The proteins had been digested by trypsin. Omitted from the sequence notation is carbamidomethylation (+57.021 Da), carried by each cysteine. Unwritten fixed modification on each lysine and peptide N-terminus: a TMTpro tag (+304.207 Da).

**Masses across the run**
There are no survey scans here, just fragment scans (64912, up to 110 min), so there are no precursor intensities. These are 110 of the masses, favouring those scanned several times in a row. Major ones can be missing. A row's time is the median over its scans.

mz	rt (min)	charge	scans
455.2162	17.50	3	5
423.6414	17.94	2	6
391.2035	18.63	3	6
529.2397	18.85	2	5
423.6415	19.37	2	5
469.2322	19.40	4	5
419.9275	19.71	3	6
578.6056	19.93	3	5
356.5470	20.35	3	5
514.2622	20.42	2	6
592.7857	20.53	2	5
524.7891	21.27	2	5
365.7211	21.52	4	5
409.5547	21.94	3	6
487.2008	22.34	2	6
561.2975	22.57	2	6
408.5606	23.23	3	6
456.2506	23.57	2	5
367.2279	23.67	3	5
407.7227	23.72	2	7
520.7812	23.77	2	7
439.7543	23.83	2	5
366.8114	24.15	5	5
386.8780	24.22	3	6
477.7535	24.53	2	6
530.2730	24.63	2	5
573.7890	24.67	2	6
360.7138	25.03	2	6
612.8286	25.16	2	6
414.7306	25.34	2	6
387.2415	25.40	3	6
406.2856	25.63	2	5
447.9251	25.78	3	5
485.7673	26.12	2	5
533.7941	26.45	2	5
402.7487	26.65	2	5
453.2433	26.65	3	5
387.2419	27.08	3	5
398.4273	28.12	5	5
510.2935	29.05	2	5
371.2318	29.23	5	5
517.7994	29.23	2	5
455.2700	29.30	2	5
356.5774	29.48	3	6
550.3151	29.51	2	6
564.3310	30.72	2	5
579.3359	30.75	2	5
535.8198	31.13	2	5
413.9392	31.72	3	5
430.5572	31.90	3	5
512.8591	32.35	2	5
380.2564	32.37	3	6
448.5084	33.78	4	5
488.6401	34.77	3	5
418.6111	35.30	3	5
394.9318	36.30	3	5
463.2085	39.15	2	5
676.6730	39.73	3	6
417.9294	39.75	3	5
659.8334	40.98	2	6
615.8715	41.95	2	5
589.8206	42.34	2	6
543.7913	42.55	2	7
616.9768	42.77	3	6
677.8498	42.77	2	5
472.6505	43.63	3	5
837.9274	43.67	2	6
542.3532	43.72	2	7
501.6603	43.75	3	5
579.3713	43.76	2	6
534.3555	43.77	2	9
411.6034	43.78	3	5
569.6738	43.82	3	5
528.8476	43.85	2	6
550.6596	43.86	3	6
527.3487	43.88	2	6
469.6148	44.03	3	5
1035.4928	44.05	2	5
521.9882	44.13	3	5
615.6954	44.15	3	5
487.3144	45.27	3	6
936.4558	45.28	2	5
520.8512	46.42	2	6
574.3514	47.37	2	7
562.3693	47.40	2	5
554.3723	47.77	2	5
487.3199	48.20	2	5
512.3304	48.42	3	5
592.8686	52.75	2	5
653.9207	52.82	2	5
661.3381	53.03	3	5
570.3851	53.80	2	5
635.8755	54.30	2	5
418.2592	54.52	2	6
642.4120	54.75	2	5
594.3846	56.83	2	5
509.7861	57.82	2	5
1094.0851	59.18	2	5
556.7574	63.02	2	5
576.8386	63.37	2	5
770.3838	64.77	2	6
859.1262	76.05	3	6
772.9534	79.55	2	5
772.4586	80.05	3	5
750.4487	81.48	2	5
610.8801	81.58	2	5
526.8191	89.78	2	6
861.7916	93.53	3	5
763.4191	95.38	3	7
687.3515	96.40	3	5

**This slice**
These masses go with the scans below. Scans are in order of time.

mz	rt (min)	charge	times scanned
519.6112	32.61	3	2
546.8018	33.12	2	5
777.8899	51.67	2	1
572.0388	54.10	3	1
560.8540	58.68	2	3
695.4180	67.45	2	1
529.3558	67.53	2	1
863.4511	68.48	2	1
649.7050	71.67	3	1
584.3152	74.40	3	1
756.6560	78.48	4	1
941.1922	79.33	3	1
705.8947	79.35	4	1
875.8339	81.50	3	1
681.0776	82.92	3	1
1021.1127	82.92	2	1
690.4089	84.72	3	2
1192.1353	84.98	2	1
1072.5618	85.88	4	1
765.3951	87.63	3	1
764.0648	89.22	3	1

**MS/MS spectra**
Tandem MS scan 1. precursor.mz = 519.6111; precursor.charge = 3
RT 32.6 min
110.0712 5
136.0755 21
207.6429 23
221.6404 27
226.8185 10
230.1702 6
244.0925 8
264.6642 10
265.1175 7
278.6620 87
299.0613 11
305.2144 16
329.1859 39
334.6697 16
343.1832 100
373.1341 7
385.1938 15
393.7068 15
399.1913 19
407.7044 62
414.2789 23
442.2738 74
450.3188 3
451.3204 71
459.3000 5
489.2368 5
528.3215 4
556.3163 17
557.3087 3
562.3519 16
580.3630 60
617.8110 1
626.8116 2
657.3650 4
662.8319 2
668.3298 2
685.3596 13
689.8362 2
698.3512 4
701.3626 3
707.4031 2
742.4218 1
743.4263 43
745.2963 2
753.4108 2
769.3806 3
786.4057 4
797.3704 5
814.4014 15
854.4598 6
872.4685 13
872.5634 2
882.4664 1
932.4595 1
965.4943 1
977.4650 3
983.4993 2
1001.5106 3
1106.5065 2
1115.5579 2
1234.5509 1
Putative IDs:
1. HNEEYEK (confident, 99%)
Peak labels:
imm H	110.0712
imm Y	136.0755
b1^2	221.6404
internal NE	244.0925
b2^2	278.6620
cleaved tag	305.2144
b3-17^2	334.6697
b3^2	343.1832
internal NEE	373.1341
b4-17^2	399.1913
b4^2	407.7044
a1	414.2789
b1	442.2738
y1	451.3204
b5^2	489.2368
a2	528.3215
b2	556.3163
y2-18	562.3519
y2	580.3630
a3	657.3650
b3-17	668.3298
b3	685.3596
y3	743.4263
a4	786.4057
b4-17	797.3704
b4	814.4014
y4-18	854.4598
y4	872.4685
b5	977.4650
y5-18	983.4993
y5	1001.5106
b6	1106.5065
y6	1115.5579

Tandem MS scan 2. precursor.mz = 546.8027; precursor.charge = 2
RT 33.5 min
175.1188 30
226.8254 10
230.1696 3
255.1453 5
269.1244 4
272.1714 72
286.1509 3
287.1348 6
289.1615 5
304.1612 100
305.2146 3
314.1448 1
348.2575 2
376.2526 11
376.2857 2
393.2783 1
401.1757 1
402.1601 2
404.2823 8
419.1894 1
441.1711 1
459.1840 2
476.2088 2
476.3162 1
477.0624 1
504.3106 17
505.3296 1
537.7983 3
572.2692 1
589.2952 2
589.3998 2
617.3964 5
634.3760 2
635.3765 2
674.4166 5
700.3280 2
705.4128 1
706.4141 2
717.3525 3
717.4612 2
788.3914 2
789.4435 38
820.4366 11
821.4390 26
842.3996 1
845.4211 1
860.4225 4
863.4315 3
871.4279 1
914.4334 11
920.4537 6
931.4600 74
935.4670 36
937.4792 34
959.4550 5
Putative IDs:
1. AQLGDER (confident, 99%)
Peak labels:
y1	175.1188
y2-18	286.1509
y2-17	287.1348
y2	304.1612
cleaved tag	305.2146
a1	348.2575
b1	376.2526
y3-18	401.1757
y3-17	402.1601
y3	419.1894
y4-17	459.1840
y4	476.2088
a2	476.3162
b2	504.3106
precursor-18^2	537.7983
y5-17	572.2692
y5	589.2952
a3	589.3998
b3	617.3964
b4	674.4166
y6-17	700.3280
y6	717.3525
b5	789.4435

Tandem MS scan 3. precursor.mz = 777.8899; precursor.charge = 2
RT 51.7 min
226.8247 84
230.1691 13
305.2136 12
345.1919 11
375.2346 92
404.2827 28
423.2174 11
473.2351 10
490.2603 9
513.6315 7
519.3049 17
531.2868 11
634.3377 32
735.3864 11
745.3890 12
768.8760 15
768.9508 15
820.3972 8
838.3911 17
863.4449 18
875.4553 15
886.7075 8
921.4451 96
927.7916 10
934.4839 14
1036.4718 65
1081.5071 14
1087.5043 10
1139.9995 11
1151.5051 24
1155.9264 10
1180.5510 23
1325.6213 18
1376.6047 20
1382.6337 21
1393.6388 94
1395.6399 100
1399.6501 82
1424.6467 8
Putative IDs:
1. VDDTQAMDLSR (confident, 99%)
Peak labels:
cleaved tag	305.2136
y3	375.2346
b1	404.2827
y4-17	473.2351
y4	490.2603
b2	519.3049
b3	634.3377
b4	735.3864
precursor-18^2	768.8760
y7	820.3972
b5	863.4449
y8	921.4451
b6	934.4839
y9	1036.4718
y10	1151.5051
b8	1180.5510

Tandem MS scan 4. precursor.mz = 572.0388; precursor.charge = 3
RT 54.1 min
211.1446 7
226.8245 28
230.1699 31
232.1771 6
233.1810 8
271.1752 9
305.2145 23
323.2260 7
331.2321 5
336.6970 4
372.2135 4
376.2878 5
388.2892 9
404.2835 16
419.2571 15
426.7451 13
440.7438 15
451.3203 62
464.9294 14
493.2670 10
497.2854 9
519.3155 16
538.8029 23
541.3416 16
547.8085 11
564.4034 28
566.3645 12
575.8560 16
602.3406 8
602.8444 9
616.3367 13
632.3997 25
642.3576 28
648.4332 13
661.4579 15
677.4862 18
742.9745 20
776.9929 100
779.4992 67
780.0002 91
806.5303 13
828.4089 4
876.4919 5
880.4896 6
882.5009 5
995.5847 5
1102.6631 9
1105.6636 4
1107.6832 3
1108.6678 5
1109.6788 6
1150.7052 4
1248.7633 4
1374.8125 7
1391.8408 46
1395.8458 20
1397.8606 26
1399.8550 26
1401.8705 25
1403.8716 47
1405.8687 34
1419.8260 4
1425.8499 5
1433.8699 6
Putative IDs:
1. NGKELLK (confident, 98%)
Peak labels:
cleaved tag	305.2145
b1	419.2571
y1	451.3203
b4^2	519.3155
y2	564.4034
precursor-17^3	566.3645
b5^2	575.8560
b6^2	632.3997
y6^2	648.4332
y3	677.4862
y4	806.5303
b5	1150.7052

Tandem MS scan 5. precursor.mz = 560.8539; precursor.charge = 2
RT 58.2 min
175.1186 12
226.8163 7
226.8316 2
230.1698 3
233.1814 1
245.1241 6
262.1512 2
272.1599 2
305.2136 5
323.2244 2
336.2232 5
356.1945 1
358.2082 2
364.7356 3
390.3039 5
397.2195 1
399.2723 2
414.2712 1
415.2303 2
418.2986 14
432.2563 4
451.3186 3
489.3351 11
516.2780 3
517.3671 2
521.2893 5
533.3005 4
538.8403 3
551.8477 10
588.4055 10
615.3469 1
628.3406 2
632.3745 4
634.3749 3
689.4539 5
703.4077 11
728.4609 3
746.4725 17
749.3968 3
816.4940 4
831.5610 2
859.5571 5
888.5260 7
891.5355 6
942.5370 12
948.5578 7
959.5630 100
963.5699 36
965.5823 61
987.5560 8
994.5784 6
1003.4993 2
Putative IDs:
1. LAVTGLSR (confident, 99%)
Peak labels:
y1	175.1186
y2-17	245.1241
y2	262.1512
internal AVT	272.1599
cleaved tag	305.2136
y3-17	358.2082
a1	390.3039
y4-17	415.2303
b1	418.2986
y4	432.2563
b2	489.3351
y5-17	516.2780
y5	533.3005
precursor-18^2	551.8477
b3	588.4055
y6-17	615.3469
y6	632.3745
b4	689.4539
y7	703.4077
b5-18	728.4609
b5	746.4725
a6	831.5610
b6	859.5571

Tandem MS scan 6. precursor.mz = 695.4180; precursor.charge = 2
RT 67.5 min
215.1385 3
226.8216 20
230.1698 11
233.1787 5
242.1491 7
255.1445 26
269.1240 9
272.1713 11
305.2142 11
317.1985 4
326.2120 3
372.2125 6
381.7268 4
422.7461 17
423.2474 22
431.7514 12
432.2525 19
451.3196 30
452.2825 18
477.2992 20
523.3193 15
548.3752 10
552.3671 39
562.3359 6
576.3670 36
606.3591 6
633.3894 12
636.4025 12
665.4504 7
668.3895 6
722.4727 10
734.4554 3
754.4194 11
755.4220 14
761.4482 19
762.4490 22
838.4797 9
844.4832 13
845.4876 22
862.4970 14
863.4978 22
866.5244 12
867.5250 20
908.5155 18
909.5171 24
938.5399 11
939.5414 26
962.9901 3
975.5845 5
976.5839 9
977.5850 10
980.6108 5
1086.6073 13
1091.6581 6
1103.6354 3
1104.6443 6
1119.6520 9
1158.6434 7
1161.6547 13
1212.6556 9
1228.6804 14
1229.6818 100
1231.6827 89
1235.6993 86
Putative IDs:
1. FASDITK (likely, 65%)
Peak labels:
cleaved tag	305.2142
y1	451.3196
b1	452.2825
b2	523.3193
y2	552.3671
y3	665.4504
y6	938.5399
Probably co-isolated: TAVGQTIQIGSGITK/3 at m/z 694.75, with b2 477.2992, b3 576.3670, b4 633.3894, y4 722.4727, b5 761.4482, b6 862.4970, y6 866.5244, b7 975.5845, b8 1103.6354

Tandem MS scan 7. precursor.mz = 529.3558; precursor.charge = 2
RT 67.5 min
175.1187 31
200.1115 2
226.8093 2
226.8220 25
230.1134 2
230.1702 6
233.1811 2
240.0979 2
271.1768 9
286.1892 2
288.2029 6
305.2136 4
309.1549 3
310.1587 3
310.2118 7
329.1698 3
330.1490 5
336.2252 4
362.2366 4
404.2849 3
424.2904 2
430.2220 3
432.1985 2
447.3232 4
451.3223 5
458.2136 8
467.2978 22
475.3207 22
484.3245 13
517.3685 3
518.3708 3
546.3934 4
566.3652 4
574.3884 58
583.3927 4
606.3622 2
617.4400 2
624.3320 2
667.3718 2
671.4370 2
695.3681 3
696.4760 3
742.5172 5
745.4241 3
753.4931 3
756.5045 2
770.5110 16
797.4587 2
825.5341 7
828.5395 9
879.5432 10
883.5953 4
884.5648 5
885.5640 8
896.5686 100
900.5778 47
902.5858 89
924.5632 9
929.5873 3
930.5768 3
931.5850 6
Putative IDs:
1. GIVPVLR (possible, 50%)
2. GLVPVIR (possible, 50%)
These differ only by I and L, which have the same mass.
Peak labels (best match):
y1	175.1187
y2-17	271.1768
y2	288.2029
cleaved tag	305.2136
internal IVP	310.2118
b1	362.2366
a2	447.3232
y4-17	467.2978
b2	475.3207
y4	484.3245
a3	546.3934
y5-17	566.3652
b3	574.3884
y5	583.3927
b4	671.4370
y6	696.4760
a5	742.5172
b5	770.5110
b6	883.5953

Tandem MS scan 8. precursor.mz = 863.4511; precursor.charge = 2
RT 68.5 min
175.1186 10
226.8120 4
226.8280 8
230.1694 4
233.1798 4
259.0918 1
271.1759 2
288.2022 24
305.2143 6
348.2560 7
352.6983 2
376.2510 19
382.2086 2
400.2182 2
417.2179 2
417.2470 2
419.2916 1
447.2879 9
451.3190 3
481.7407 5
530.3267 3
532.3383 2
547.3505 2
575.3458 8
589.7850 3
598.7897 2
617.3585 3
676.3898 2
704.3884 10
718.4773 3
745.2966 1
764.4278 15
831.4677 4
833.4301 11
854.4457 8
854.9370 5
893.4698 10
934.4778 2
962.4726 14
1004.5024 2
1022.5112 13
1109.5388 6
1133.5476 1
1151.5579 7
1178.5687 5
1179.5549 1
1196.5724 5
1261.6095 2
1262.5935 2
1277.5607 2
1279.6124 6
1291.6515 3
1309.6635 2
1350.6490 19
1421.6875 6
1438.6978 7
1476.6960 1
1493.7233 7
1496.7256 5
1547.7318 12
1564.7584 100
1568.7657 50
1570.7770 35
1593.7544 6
Putative IDs:
1. AAQEEEFSLELR (confident, 99%)
Peak labels:
y1	175.1186
internal EE	259.0918
y2-17	271.1759
y2	288.2022
cleaved tag	305.2143
a1	348.2560
b1	376.2510
y3-17	400.2182
y3	417.2470
a2	419.2916
b2	447.2879
y4	530.3267
a3	547.3505
b3	575.3458
y5	617.3585
a4	676.3898
b4	704.3884
y6	764.4278
b5	833.4301
precursor-18^2	854.4457
precursor-17^2	854.9370
y7	893.4698
a6	934.4778
b6	962.4726
y8-18	1004.5024
y8	1022.5112
b7	1109.5388
y9-18	1133.5476
y9	1151.5579
b8-18	1178.5687
b8-17	1179.5549
b8	1196.5724
y10-18	1261.6095
y10-17	1262.5935
y10	1279.6124
b9-18	1291.6515
b9	1309.6635
y11	1350.6490
b10	1438.6978

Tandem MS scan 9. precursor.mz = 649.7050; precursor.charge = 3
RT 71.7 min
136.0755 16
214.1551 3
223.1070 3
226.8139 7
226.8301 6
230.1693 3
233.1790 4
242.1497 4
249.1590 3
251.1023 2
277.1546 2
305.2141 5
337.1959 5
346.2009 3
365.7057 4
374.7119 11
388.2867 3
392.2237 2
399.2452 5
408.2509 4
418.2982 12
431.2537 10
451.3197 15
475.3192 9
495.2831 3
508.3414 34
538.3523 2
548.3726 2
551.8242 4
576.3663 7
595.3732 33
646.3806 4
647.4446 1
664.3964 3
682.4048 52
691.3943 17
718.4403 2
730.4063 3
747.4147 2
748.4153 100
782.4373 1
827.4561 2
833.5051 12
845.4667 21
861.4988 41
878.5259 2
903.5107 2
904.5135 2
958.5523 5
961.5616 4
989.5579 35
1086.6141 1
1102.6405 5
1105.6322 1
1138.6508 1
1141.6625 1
Putative IDs:
1. LGTDGLQLYSSGK (confident, 99%)
Peak labels:
imm Y	136.0755
internal LQ-28	214.1551
internal YS-28	223.1070
internal LQ	242.1497
internal LY-28	249.1590
internal YS	251.1023
internal LY	277.1546
cleaved tag	305.2141
b1	418.2982
y1	451.3197
b2	475.3192
y2	508.3414
a3	548.3726
b3	576.3663
y3	595.3732
y4-18	664.3964
y4	682.4048
b4	691.3943
b5-18	730.4063
b5	748.4153
y5-18	827.4561
a6	833.5051
y5	845.4667
b6	861.4988
y6	958.5523
a7	961.5616
b7	989.5579
y7	1086.6141
b8	1102.6405

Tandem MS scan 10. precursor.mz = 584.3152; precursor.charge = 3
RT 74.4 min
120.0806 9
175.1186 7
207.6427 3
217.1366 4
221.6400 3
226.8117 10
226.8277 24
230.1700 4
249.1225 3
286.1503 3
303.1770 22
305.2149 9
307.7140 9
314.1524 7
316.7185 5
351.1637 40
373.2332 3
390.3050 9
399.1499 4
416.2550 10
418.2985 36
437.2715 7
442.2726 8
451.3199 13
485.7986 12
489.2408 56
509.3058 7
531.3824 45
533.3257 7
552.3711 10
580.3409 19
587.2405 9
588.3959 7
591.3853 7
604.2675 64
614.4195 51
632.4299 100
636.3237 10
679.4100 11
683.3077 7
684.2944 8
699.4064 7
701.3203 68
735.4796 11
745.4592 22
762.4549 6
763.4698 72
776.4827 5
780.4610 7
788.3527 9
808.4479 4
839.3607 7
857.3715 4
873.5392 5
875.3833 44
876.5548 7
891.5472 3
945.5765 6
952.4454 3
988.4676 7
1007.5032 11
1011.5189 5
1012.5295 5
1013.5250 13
Putative IDs:
1. LITMISSPN[+0.9840]GEQR (possible, 50%)
2. LITMLSSPN[+0.9840]GEQR (possible, 50%)
These differ only by I and L, which have the same mass.
Peak labels (best match):
y1	175.1186
y2-17	286.1503
y2	303.1770
cleaved tag	305.2149
y6^2	351.1637
a1	390.3050
internal PN[+0.9840]GE	399.1499
b1	418.2985
y4	489.2408
b2	531.3824
y5-17	587.2405
y5	604.2675
b3-18	614.4195
b3	632.4299
y6-18	683.3077
y6-17	684.2944
y6	701.3203
a4	735.4796
b4-18	745.4592
b4	763.4698
y7	788.3527
y8-18	857.3715
y8	875.3833
b5	876.5548
b6-18	945.5765
y9	988.4676

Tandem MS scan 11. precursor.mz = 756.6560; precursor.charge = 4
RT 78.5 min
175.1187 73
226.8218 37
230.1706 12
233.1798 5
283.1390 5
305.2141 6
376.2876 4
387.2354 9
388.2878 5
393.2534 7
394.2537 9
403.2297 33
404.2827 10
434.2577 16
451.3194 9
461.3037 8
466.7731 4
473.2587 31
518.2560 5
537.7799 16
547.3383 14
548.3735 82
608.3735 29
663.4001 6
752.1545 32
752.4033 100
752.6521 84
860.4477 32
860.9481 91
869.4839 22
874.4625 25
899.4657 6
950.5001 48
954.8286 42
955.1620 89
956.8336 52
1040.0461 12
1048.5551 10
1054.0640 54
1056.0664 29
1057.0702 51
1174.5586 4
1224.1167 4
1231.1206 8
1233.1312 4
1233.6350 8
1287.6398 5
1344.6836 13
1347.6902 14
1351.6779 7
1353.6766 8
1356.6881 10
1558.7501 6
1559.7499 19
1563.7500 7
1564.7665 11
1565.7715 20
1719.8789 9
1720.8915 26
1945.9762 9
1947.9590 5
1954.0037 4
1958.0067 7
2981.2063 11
Putative IDs: none found

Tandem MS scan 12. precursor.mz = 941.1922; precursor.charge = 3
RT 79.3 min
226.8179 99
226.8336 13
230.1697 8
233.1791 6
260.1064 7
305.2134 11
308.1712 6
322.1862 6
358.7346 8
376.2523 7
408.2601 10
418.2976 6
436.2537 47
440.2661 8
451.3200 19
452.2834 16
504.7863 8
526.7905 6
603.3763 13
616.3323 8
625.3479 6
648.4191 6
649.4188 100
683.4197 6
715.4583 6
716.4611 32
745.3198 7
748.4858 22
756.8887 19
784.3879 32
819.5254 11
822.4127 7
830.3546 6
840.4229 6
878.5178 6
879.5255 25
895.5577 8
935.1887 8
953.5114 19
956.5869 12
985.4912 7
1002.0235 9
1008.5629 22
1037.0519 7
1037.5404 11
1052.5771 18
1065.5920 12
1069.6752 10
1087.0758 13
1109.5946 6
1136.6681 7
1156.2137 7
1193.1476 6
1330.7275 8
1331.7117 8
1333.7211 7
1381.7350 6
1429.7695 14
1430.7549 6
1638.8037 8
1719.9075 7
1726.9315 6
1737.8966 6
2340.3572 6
Putative IDs:
1. MPYGSIVGSGENAAILHAVPTK with an M+1 precursor (confident, 99%)
Peak labels:
cleaved tag	305.2134
internal HAV	308.1712
internal LHA	322.1862
a1	408.2601
b1	436.2537
y1	451.3200
y3	649.4188
y4	748.4858
y5	819.5254
b5-18	822.4127
b5	840.4229
precursor-17^3	935.1887
b6	953.5114
y6	956.5869
b18^2	1037.0519
b7	1052.5771
y7	1069.6752
b8	1109.5946
y21^2	1193.1476
b14	1638.8037

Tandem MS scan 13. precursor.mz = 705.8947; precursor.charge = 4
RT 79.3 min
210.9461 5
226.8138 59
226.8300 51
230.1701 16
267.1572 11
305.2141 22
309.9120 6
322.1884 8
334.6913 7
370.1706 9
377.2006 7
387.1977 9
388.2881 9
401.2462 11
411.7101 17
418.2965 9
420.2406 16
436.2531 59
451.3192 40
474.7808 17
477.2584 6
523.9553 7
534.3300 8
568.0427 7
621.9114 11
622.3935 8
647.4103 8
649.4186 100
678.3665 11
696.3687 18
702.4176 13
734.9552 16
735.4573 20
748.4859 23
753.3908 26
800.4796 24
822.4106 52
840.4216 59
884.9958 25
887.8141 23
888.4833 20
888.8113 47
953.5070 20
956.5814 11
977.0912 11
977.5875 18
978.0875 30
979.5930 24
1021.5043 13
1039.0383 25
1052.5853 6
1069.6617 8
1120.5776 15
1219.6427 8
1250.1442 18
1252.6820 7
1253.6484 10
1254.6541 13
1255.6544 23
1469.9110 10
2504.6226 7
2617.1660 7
Putative IDs:
1. MPYGSIVGSGENAAILHAVPTK (confident, 99%)
Peak labels:
cleaved tag	305.2141
internal LHA	322.1884
b1	436.2531
y1	451.3192
y3	649.4186
b3	696.3687
y4	748.4859
b4	753.3908
b5-18	822.4106
b5	840.4216
y15^2	884.9958
b6	953.5070
y6	956.5814
y7	1069.6617
b10	1253.6484
b10 M+1	1254.6541

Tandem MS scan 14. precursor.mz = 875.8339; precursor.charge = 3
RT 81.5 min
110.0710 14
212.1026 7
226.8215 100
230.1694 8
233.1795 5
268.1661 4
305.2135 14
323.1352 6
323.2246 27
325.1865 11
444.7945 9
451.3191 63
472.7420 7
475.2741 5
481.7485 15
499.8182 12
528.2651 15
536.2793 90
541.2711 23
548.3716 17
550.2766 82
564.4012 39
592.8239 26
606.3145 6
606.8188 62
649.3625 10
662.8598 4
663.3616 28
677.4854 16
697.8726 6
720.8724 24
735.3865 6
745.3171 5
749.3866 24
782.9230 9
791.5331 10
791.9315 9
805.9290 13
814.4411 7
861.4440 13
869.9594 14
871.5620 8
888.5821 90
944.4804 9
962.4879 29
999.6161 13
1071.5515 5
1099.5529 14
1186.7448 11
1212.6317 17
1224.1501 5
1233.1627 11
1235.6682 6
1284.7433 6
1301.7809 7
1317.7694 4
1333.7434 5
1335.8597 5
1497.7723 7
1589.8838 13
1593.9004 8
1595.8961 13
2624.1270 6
Putative IDs:
1. QPFSN[-17.0265]THLINGIQPNLLK (possible, 50%)
2. Q[-17.0265]PFSNTHLINGIQPNLLK (unlikely, 25%)
The fragments leave the site open.
Peak labels (best match):
imm H	110.0710
internal PN	212.1026
cleaved tag	305.2135
internal PNL	325.1865
y5^2	444.7945
y1	451.3191
b7-18^2	541.2711
b7^2	550.2766
y2	564.4012
b8^2	606.8188
b9^2	663.3616
y3	677.4854
y4	791.5331
b5	861.4440
y5-17	871.5620
y5	888.5821
b6-18	944.4804
b6	962.4879
y6-17	999.6161
a7	1071.5515
b7	1099.5529
y8	1186.7448
b8	1212.6317

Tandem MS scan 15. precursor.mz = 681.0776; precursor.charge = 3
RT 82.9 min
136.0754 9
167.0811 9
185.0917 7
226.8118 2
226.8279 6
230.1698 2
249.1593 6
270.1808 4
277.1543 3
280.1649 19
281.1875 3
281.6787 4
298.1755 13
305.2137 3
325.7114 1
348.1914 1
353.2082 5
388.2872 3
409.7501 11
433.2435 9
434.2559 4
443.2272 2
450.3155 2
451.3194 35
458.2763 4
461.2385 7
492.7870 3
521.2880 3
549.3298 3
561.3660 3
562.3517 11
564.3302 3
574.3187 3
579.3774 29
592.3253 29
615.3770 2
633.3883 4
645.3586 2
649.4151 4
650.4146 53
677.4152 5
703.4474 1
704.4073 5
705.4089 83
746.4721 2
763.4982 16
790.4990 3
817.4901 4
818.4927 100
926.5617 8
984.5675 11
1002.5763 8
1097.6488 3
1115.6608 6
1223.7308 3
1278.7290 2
Putative IDs:
1. ESAIIPSLYIAQK (confident, 99%)
Peak labels:
imm Y	136.0754
internal PS-18	167.0811
internal PS	185.0917
internal LY-28	249.1593
internal LY	277.1543
internal IPS-18	280.1649
y2-17^2	281.6787
internal IPS	298.1755
cleaved tag	305.2137
y3^2	325.7114
internal YIA	348.1914
b1	434.2559
y1	451.3194
internal PSLY	461.2385
b2	521.2880
y2-18	561.3660
y2-17	562.3517
a3	564.3302
b3-18	574.3187
y2	579.3774
b3	592.3253
y3-17	633.3883
internal PSLYIA	645.3586
y3	650.4146
a4	677.4152
b4	705.4089
y4-17	746.4721
y4	763.4982
a5	790.4990
b5	818.4927
y5	926.5617
b7-18	984.5675
b7	1002.5763
b8-18	1097.6488
b8	1115.6608
y8	1223.7308
b9	1278.7290

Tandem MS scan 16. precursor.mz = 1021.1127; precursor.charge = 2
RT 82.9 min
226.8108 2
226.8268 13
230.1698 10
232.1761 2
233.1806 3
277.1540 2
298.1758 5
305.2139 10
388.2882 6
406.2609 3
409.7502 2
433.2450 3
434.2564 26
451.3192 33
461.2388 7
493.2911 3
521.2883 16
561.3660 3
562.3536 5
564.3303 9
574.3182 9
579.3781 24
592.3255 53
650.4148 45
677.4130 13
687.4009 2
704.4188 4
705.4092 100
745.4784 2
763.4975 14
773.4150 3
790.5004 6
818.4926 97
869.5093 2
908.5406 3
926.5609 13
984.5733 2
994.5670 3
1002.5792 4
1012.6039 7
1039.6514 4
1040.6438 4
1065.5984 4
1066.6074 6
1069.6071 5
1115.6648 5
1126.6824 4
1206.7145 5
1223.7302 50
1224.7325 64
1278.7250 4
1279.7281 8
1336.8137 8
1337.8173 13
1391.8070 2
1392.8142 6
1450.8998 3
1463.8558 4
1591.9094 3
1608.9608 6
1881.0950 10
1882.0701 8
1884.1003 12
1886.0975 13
Same neutral mass as scan 15, in a different charge state and at about the same time. Shared peaks include scan 15's b8, b9, y1, y2, y3, y4, y5 and y8.
Putative IDs:
1. ESAIIPSLYIAQK (confident, 99%)
Peak labels:
internal LY	277.1540
internal IPS	298.1758
cleaved tag	305.2139
a1	406.2609
b1	434.2564
y1	451.3192
internal PSLY	461.2388
a2	493.2911
b2	521.2883
y2-18	561.3660
y2-17	562.3536
a3	564.3303
b3-18	574.3182
y2	579.3781
b3	592.3255
y3	650.4148
a4	677.4130
b4-18	687.4009
b4	705.4092
y4	763.4975
a5	790.5004
b5	818.4926
y5	926.5609
b7-18	984.5733
b7	1002.5792
precursor-17^2	1012.6039
y6	1039.6514
b8	1115.6648
y7	1126.6824
y8-17	1206.7145
y8	1223.7302
y8 M+1	1224.7325
b9	1278.7250
y9	1336.8137
y9 M+1	1337.8173
b10	1391.8070

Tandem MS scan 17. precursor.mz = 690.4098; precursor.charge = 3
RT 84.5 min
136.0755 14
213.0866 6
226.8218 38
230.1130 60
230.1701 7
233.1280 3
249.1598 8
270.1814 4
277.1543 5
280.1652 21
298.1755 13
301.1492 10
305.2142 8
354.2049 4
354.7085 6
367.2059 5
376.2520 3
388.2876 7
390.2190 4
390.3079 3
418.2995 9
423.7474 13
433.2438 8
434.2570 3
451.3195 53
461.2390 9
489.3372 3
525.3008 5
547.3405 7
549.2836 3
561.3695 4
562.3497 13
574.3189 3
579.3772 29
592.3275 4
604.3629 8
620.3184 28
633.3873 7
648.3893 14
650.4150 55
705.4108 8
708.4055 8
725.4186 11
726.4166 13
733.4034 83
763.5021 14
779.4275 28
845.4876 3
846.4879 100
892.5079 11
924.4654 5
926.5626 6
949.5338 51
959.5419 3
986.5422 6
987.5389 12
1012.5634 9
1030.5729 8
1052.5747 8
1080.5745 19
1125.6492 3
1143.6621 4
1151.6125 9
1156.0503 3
Compared with scan 15, this peptide measures about 28.00 Da heavier. Recurring here: scan 15's b1, y1, y2, y3, y4 and y5. Moved by the same mass: scan 15's b2 to 549.2836, b3 to 620.3184, b4 to 733.4034, b5 to 846.4879, b7 to 1030.5729.
Putative IDs:
1. ES[+27.9949]AIIPSLYIAQK (probable, 90%)
Peak labels:
imm Y	136.0755
internal LY-28	249.1598
internal LY	277.1543
internal IPS-18	280.1652
internal IPS	298.1755
cleaved tag	305.2142
b1	434.2570
y1	451.3195
internal PSLY	461.2390
b2	549.2836
y2-18	561.3695
y2-17	562.3497
internal PSLYI	574.3189
y2	579.3772
a3	592.3275
b3	620.3184
y3-17	633.3873
y3	650.4150
a4	705.4108
b4	733.4034
y4	763.5021
b5	846.4879
y5	926.5626
b7-18	1012.5634
b7	1030.5729
b8-18	1125.6492
b8	1143.6621

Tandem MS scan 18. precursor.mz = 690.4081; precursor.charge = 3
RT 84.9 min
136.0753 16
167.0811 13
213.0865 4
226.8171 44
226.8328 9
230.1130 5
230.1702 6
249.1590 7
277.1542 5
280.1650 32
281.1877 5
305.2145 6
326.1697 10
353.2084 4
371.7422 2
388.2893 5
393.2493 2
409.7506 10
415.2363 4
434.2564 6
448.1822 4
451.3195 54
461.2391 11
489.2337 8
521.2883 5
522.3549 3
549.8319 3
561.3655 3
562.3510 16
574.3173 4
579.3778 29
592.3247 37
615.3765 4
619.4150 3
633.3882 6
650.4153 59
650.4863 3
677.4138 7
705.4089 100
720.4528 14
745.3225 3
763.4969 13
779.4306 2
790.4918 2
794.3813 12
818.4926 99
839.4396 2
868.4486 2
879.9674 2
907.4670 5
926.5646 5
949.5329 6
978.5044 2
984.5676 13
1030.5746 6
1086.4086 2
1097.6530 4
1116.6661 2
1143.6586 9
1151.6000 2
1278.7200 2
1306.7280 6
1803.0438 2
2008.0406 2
The same precursor as scan 17 and at about the same time. A modification may sit on another residue here, which would move the fragments between the two sites. Shared peaks include that scan's b1, b7, b8, y1, y2, y3, y4 and y5.
Putative IDs:
1. ESAIIPS[+27.9949]LYIAQK (probable, 85%)
Peak labels:
imm Y	136.0753
internal PS[+27.9949]	213.0865
internal LY-28	249.1590
internal LY	277.1542
cleaved tag	305.2145
internal IPS[+27.9949]	326.1697
b1	434.2564
y1	451.3195
internal PS[+27.9949]LY	489.2337
b2	521.2883
y2-18	561.3655
y2-17	562.3510
b3-18	574.3173
y2	579.3778
b3	592.3247
y3-17	633.3882
y3	650.4153
a4	677.4138
b4	705.4089
y4	763.4969
b5	818.4926
y5	926.5646
b7	1030.5746
b8	1143.6586
a9	1278.7200
b9	1306.7280

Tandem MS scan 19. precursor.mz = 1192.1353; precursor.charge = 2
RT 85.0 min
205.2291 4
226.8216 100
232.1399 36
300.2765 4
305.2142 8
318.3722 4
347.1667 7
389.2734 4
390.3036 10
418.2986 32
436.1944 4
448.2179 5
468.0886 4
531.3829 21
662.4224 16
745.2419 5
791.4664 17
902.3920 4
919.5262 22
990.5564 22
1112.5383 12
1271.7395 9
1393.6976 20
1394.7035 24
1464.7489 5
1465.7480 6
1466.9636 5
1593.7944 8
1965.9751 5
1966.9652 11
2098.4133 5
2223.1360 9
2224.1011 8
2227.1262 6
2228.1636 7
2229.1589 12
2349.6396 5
Putative IDs:
1. ILMEQAPIAPIYQYTN[+0.9840]GR (confident, 99%)
Peak labels:
y2	232.1399
cleaved tag	305.2142
y3	347.1667
a1	390.3036
b1	418.2986
y4	448.2179
b2	531.3829
b3	662.4224
b4	791.4664
y7	902.3920
b5	919.5262
b6	990.5564
y9	1112.5383
b9	1271.7395
y12	1393.6976
y12 M+1	1394.7035
y13	1464.7489
y13 M+1	1465.7480
y17	1965.9751
y17 M+1	1966.9652

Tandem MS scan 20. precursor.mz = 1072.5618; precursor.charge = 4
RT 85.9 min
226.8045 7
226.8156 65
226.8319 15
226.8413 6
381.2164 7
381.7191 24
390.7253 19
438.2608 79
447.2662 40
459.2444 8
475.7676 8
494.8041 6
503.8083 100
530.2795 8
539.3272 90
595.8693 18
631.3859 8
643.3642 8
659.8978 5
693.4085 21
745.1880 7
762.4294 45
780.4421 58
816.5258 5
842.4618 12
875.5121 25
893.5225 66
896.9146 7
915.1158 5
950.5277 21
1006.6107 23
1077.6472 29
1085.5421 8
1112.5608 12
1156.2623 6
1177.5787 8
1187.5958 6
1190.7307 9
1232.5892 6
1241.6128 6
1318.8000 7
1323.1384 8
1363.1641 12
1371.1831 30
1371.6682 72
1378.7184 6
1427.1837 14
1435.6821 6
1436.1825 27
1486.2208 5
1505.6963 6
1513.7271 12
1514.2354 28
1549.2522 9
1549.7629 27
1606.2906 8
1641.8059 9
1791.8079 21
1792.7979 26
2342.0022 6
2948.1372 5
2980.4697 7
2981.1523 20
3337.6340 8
Putative IDs:
1. TSSLSILAIAGVEPYQEKPGEEYMNEAQLAHFR (confident, 99%)
Peak labels:
y3	459.2444
y4	530.2795
y5	643.3642
b4	693.4085
b5-18	762.4294
b5	780.4421
y7	842.4618
b6-18	875.5121
b6	893.5225
internal PYQEK	950.5277
b7	1006.6107
b8	1077.6472
y9	1085.5421
y16^2	1112.5608
b9	1190.7307
y18-17^2	1232.5892
b11	1318.8000
y20^2	1371.1831
y21-17^2	1427.1837
y21^2	1435.6821
y23^2	1513.7271
y23^2 M+1	1514.2354
y24^2	1549.2522
y24^2 M+1	1549.7629
y15	1791.8079
y15 M+1	1792.7979

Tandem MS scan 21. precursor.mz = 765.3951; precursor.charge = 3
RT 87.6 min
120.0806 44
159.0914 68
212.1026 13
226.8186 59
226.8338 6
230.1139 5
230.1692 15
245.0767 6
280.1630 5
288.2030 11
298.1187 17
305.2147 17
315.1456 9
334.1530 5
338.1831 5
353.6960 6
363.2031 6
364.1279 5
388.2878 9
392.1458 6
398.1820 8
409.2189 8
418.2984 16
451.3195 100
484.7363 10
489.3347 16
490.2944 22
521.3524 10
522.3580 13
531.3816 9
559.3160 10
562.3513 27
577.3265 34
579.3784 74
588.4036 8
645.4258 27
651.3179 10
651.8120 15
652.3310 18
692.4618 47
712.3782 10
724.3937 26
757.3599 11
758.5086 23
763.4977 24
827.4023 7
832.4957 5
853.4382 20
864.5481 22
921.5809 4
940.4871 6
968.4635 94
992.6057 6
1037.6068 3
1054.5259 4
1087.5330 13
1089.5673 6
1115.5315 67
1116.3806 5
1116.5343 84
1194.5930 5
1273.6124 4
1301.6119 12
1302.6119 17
Putative IDs:
1. LAVGLYDGM[+15.9949]NLDW[+3.9949]LAYR (likely, 75%)
Peak labels:
imm W	159.0914
cleaved tag	305.2147
y2	338.1831
y3	409.2189
b1	418.2984
b2	489.3347
b3	588.4036
b4	645.4258
y5	712.3782
b5	758.5086
y6	827.4023
y7	940.4871
y8	1054.5259
y10-64	1194.5930

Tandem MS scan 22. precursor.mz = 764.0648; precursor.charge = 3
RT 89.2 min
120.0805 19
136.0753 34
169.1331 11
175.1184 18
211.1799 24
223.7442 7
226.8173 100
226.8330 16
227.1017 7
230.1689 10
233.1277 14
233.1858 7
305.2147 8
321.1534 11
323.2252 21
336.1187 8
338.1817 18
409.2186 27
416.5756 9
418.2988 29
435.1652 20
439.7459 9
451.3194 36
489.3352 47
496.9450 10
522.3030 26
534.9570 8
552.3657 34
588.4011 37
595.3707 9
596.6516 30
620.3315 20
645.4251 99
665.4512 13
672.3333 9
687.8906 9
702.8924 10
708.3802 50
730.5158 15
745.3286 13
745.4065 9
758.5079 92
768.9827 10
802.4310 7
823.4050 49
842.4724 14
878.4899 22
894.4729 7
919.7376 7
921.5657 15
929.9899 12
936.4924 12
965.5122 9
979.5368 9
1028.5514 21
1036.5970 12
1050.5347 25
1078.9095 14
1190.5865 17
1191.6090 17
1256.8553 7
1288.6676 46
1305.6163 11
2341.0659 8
Putative IDs:
1. LAVGLYDGM[+15.9949]NLDWLAYR (confident, 99%)
Peak labels:
imm Y	136.0753
y1	175.1184
cleaved tag	305.2147
y2-17	321.1534
internal YDG	336.1187
y2	338.1817
y3	409.2186
b1	418.2988
b2	489.3352
y4	522.3030
b3	588.4011
b4	645.4251
y5	708.3802
a5	730.5158
b5	758.5079
y6	823.4050
b6	921.5657
y7	936.4924
b7	1036.5970
y8	1050.5347
y10-64	1190.5865
y11-64	1305.6163

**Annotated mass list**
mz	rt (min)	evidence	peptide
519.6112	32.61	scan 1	HNEEYEK
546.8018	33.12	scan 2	AQLGDER
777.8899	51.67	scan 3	VDDTQAMDLSR
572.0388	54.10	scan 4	NGKELLK
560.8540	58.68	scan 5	LAVTGLSR
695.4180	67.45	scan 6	FASDITK (uncertain)
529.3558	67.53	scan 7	GIVPVLR (I or L uncertain)
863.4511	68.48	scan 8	AAQEEEFSLELR
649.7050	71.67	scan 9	LGTDGLQLYSSGK
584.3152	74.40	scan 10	LITMISSPN[+0.9840]GEQR (I or L uncertain)
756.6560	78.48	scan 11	unknown
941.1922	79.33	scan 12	MPYGSIVGSGENAAILHAVPTK with an M+1 precursor
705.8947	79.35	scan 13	MPYGSIVGSGENAAILHAVPTK
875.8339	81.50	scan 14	QPFSN[-17.0265]THLINGIQPNLLK (uncertain)
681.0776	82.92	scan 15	ESAIIPSLYIAQK
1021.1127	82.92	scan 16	ESAIIPSLYIAQK
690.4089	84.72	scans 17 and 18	ES[+27.9949]AIIPSLYIAQK
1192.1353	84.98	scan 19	ILMEQAPIAPIYQYTN[+0.9840]GR
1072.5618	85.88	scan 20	TSSLSILAIAGVEPYQEKPGEEYMNEAQLAHFR
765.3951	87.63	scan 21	LAVGLYDGM[+15.9949]NLDW[+3.9949]LAYR (uncertain)
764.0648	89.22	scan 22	LAVGLYDGM[+15.9949]NLDWLAYR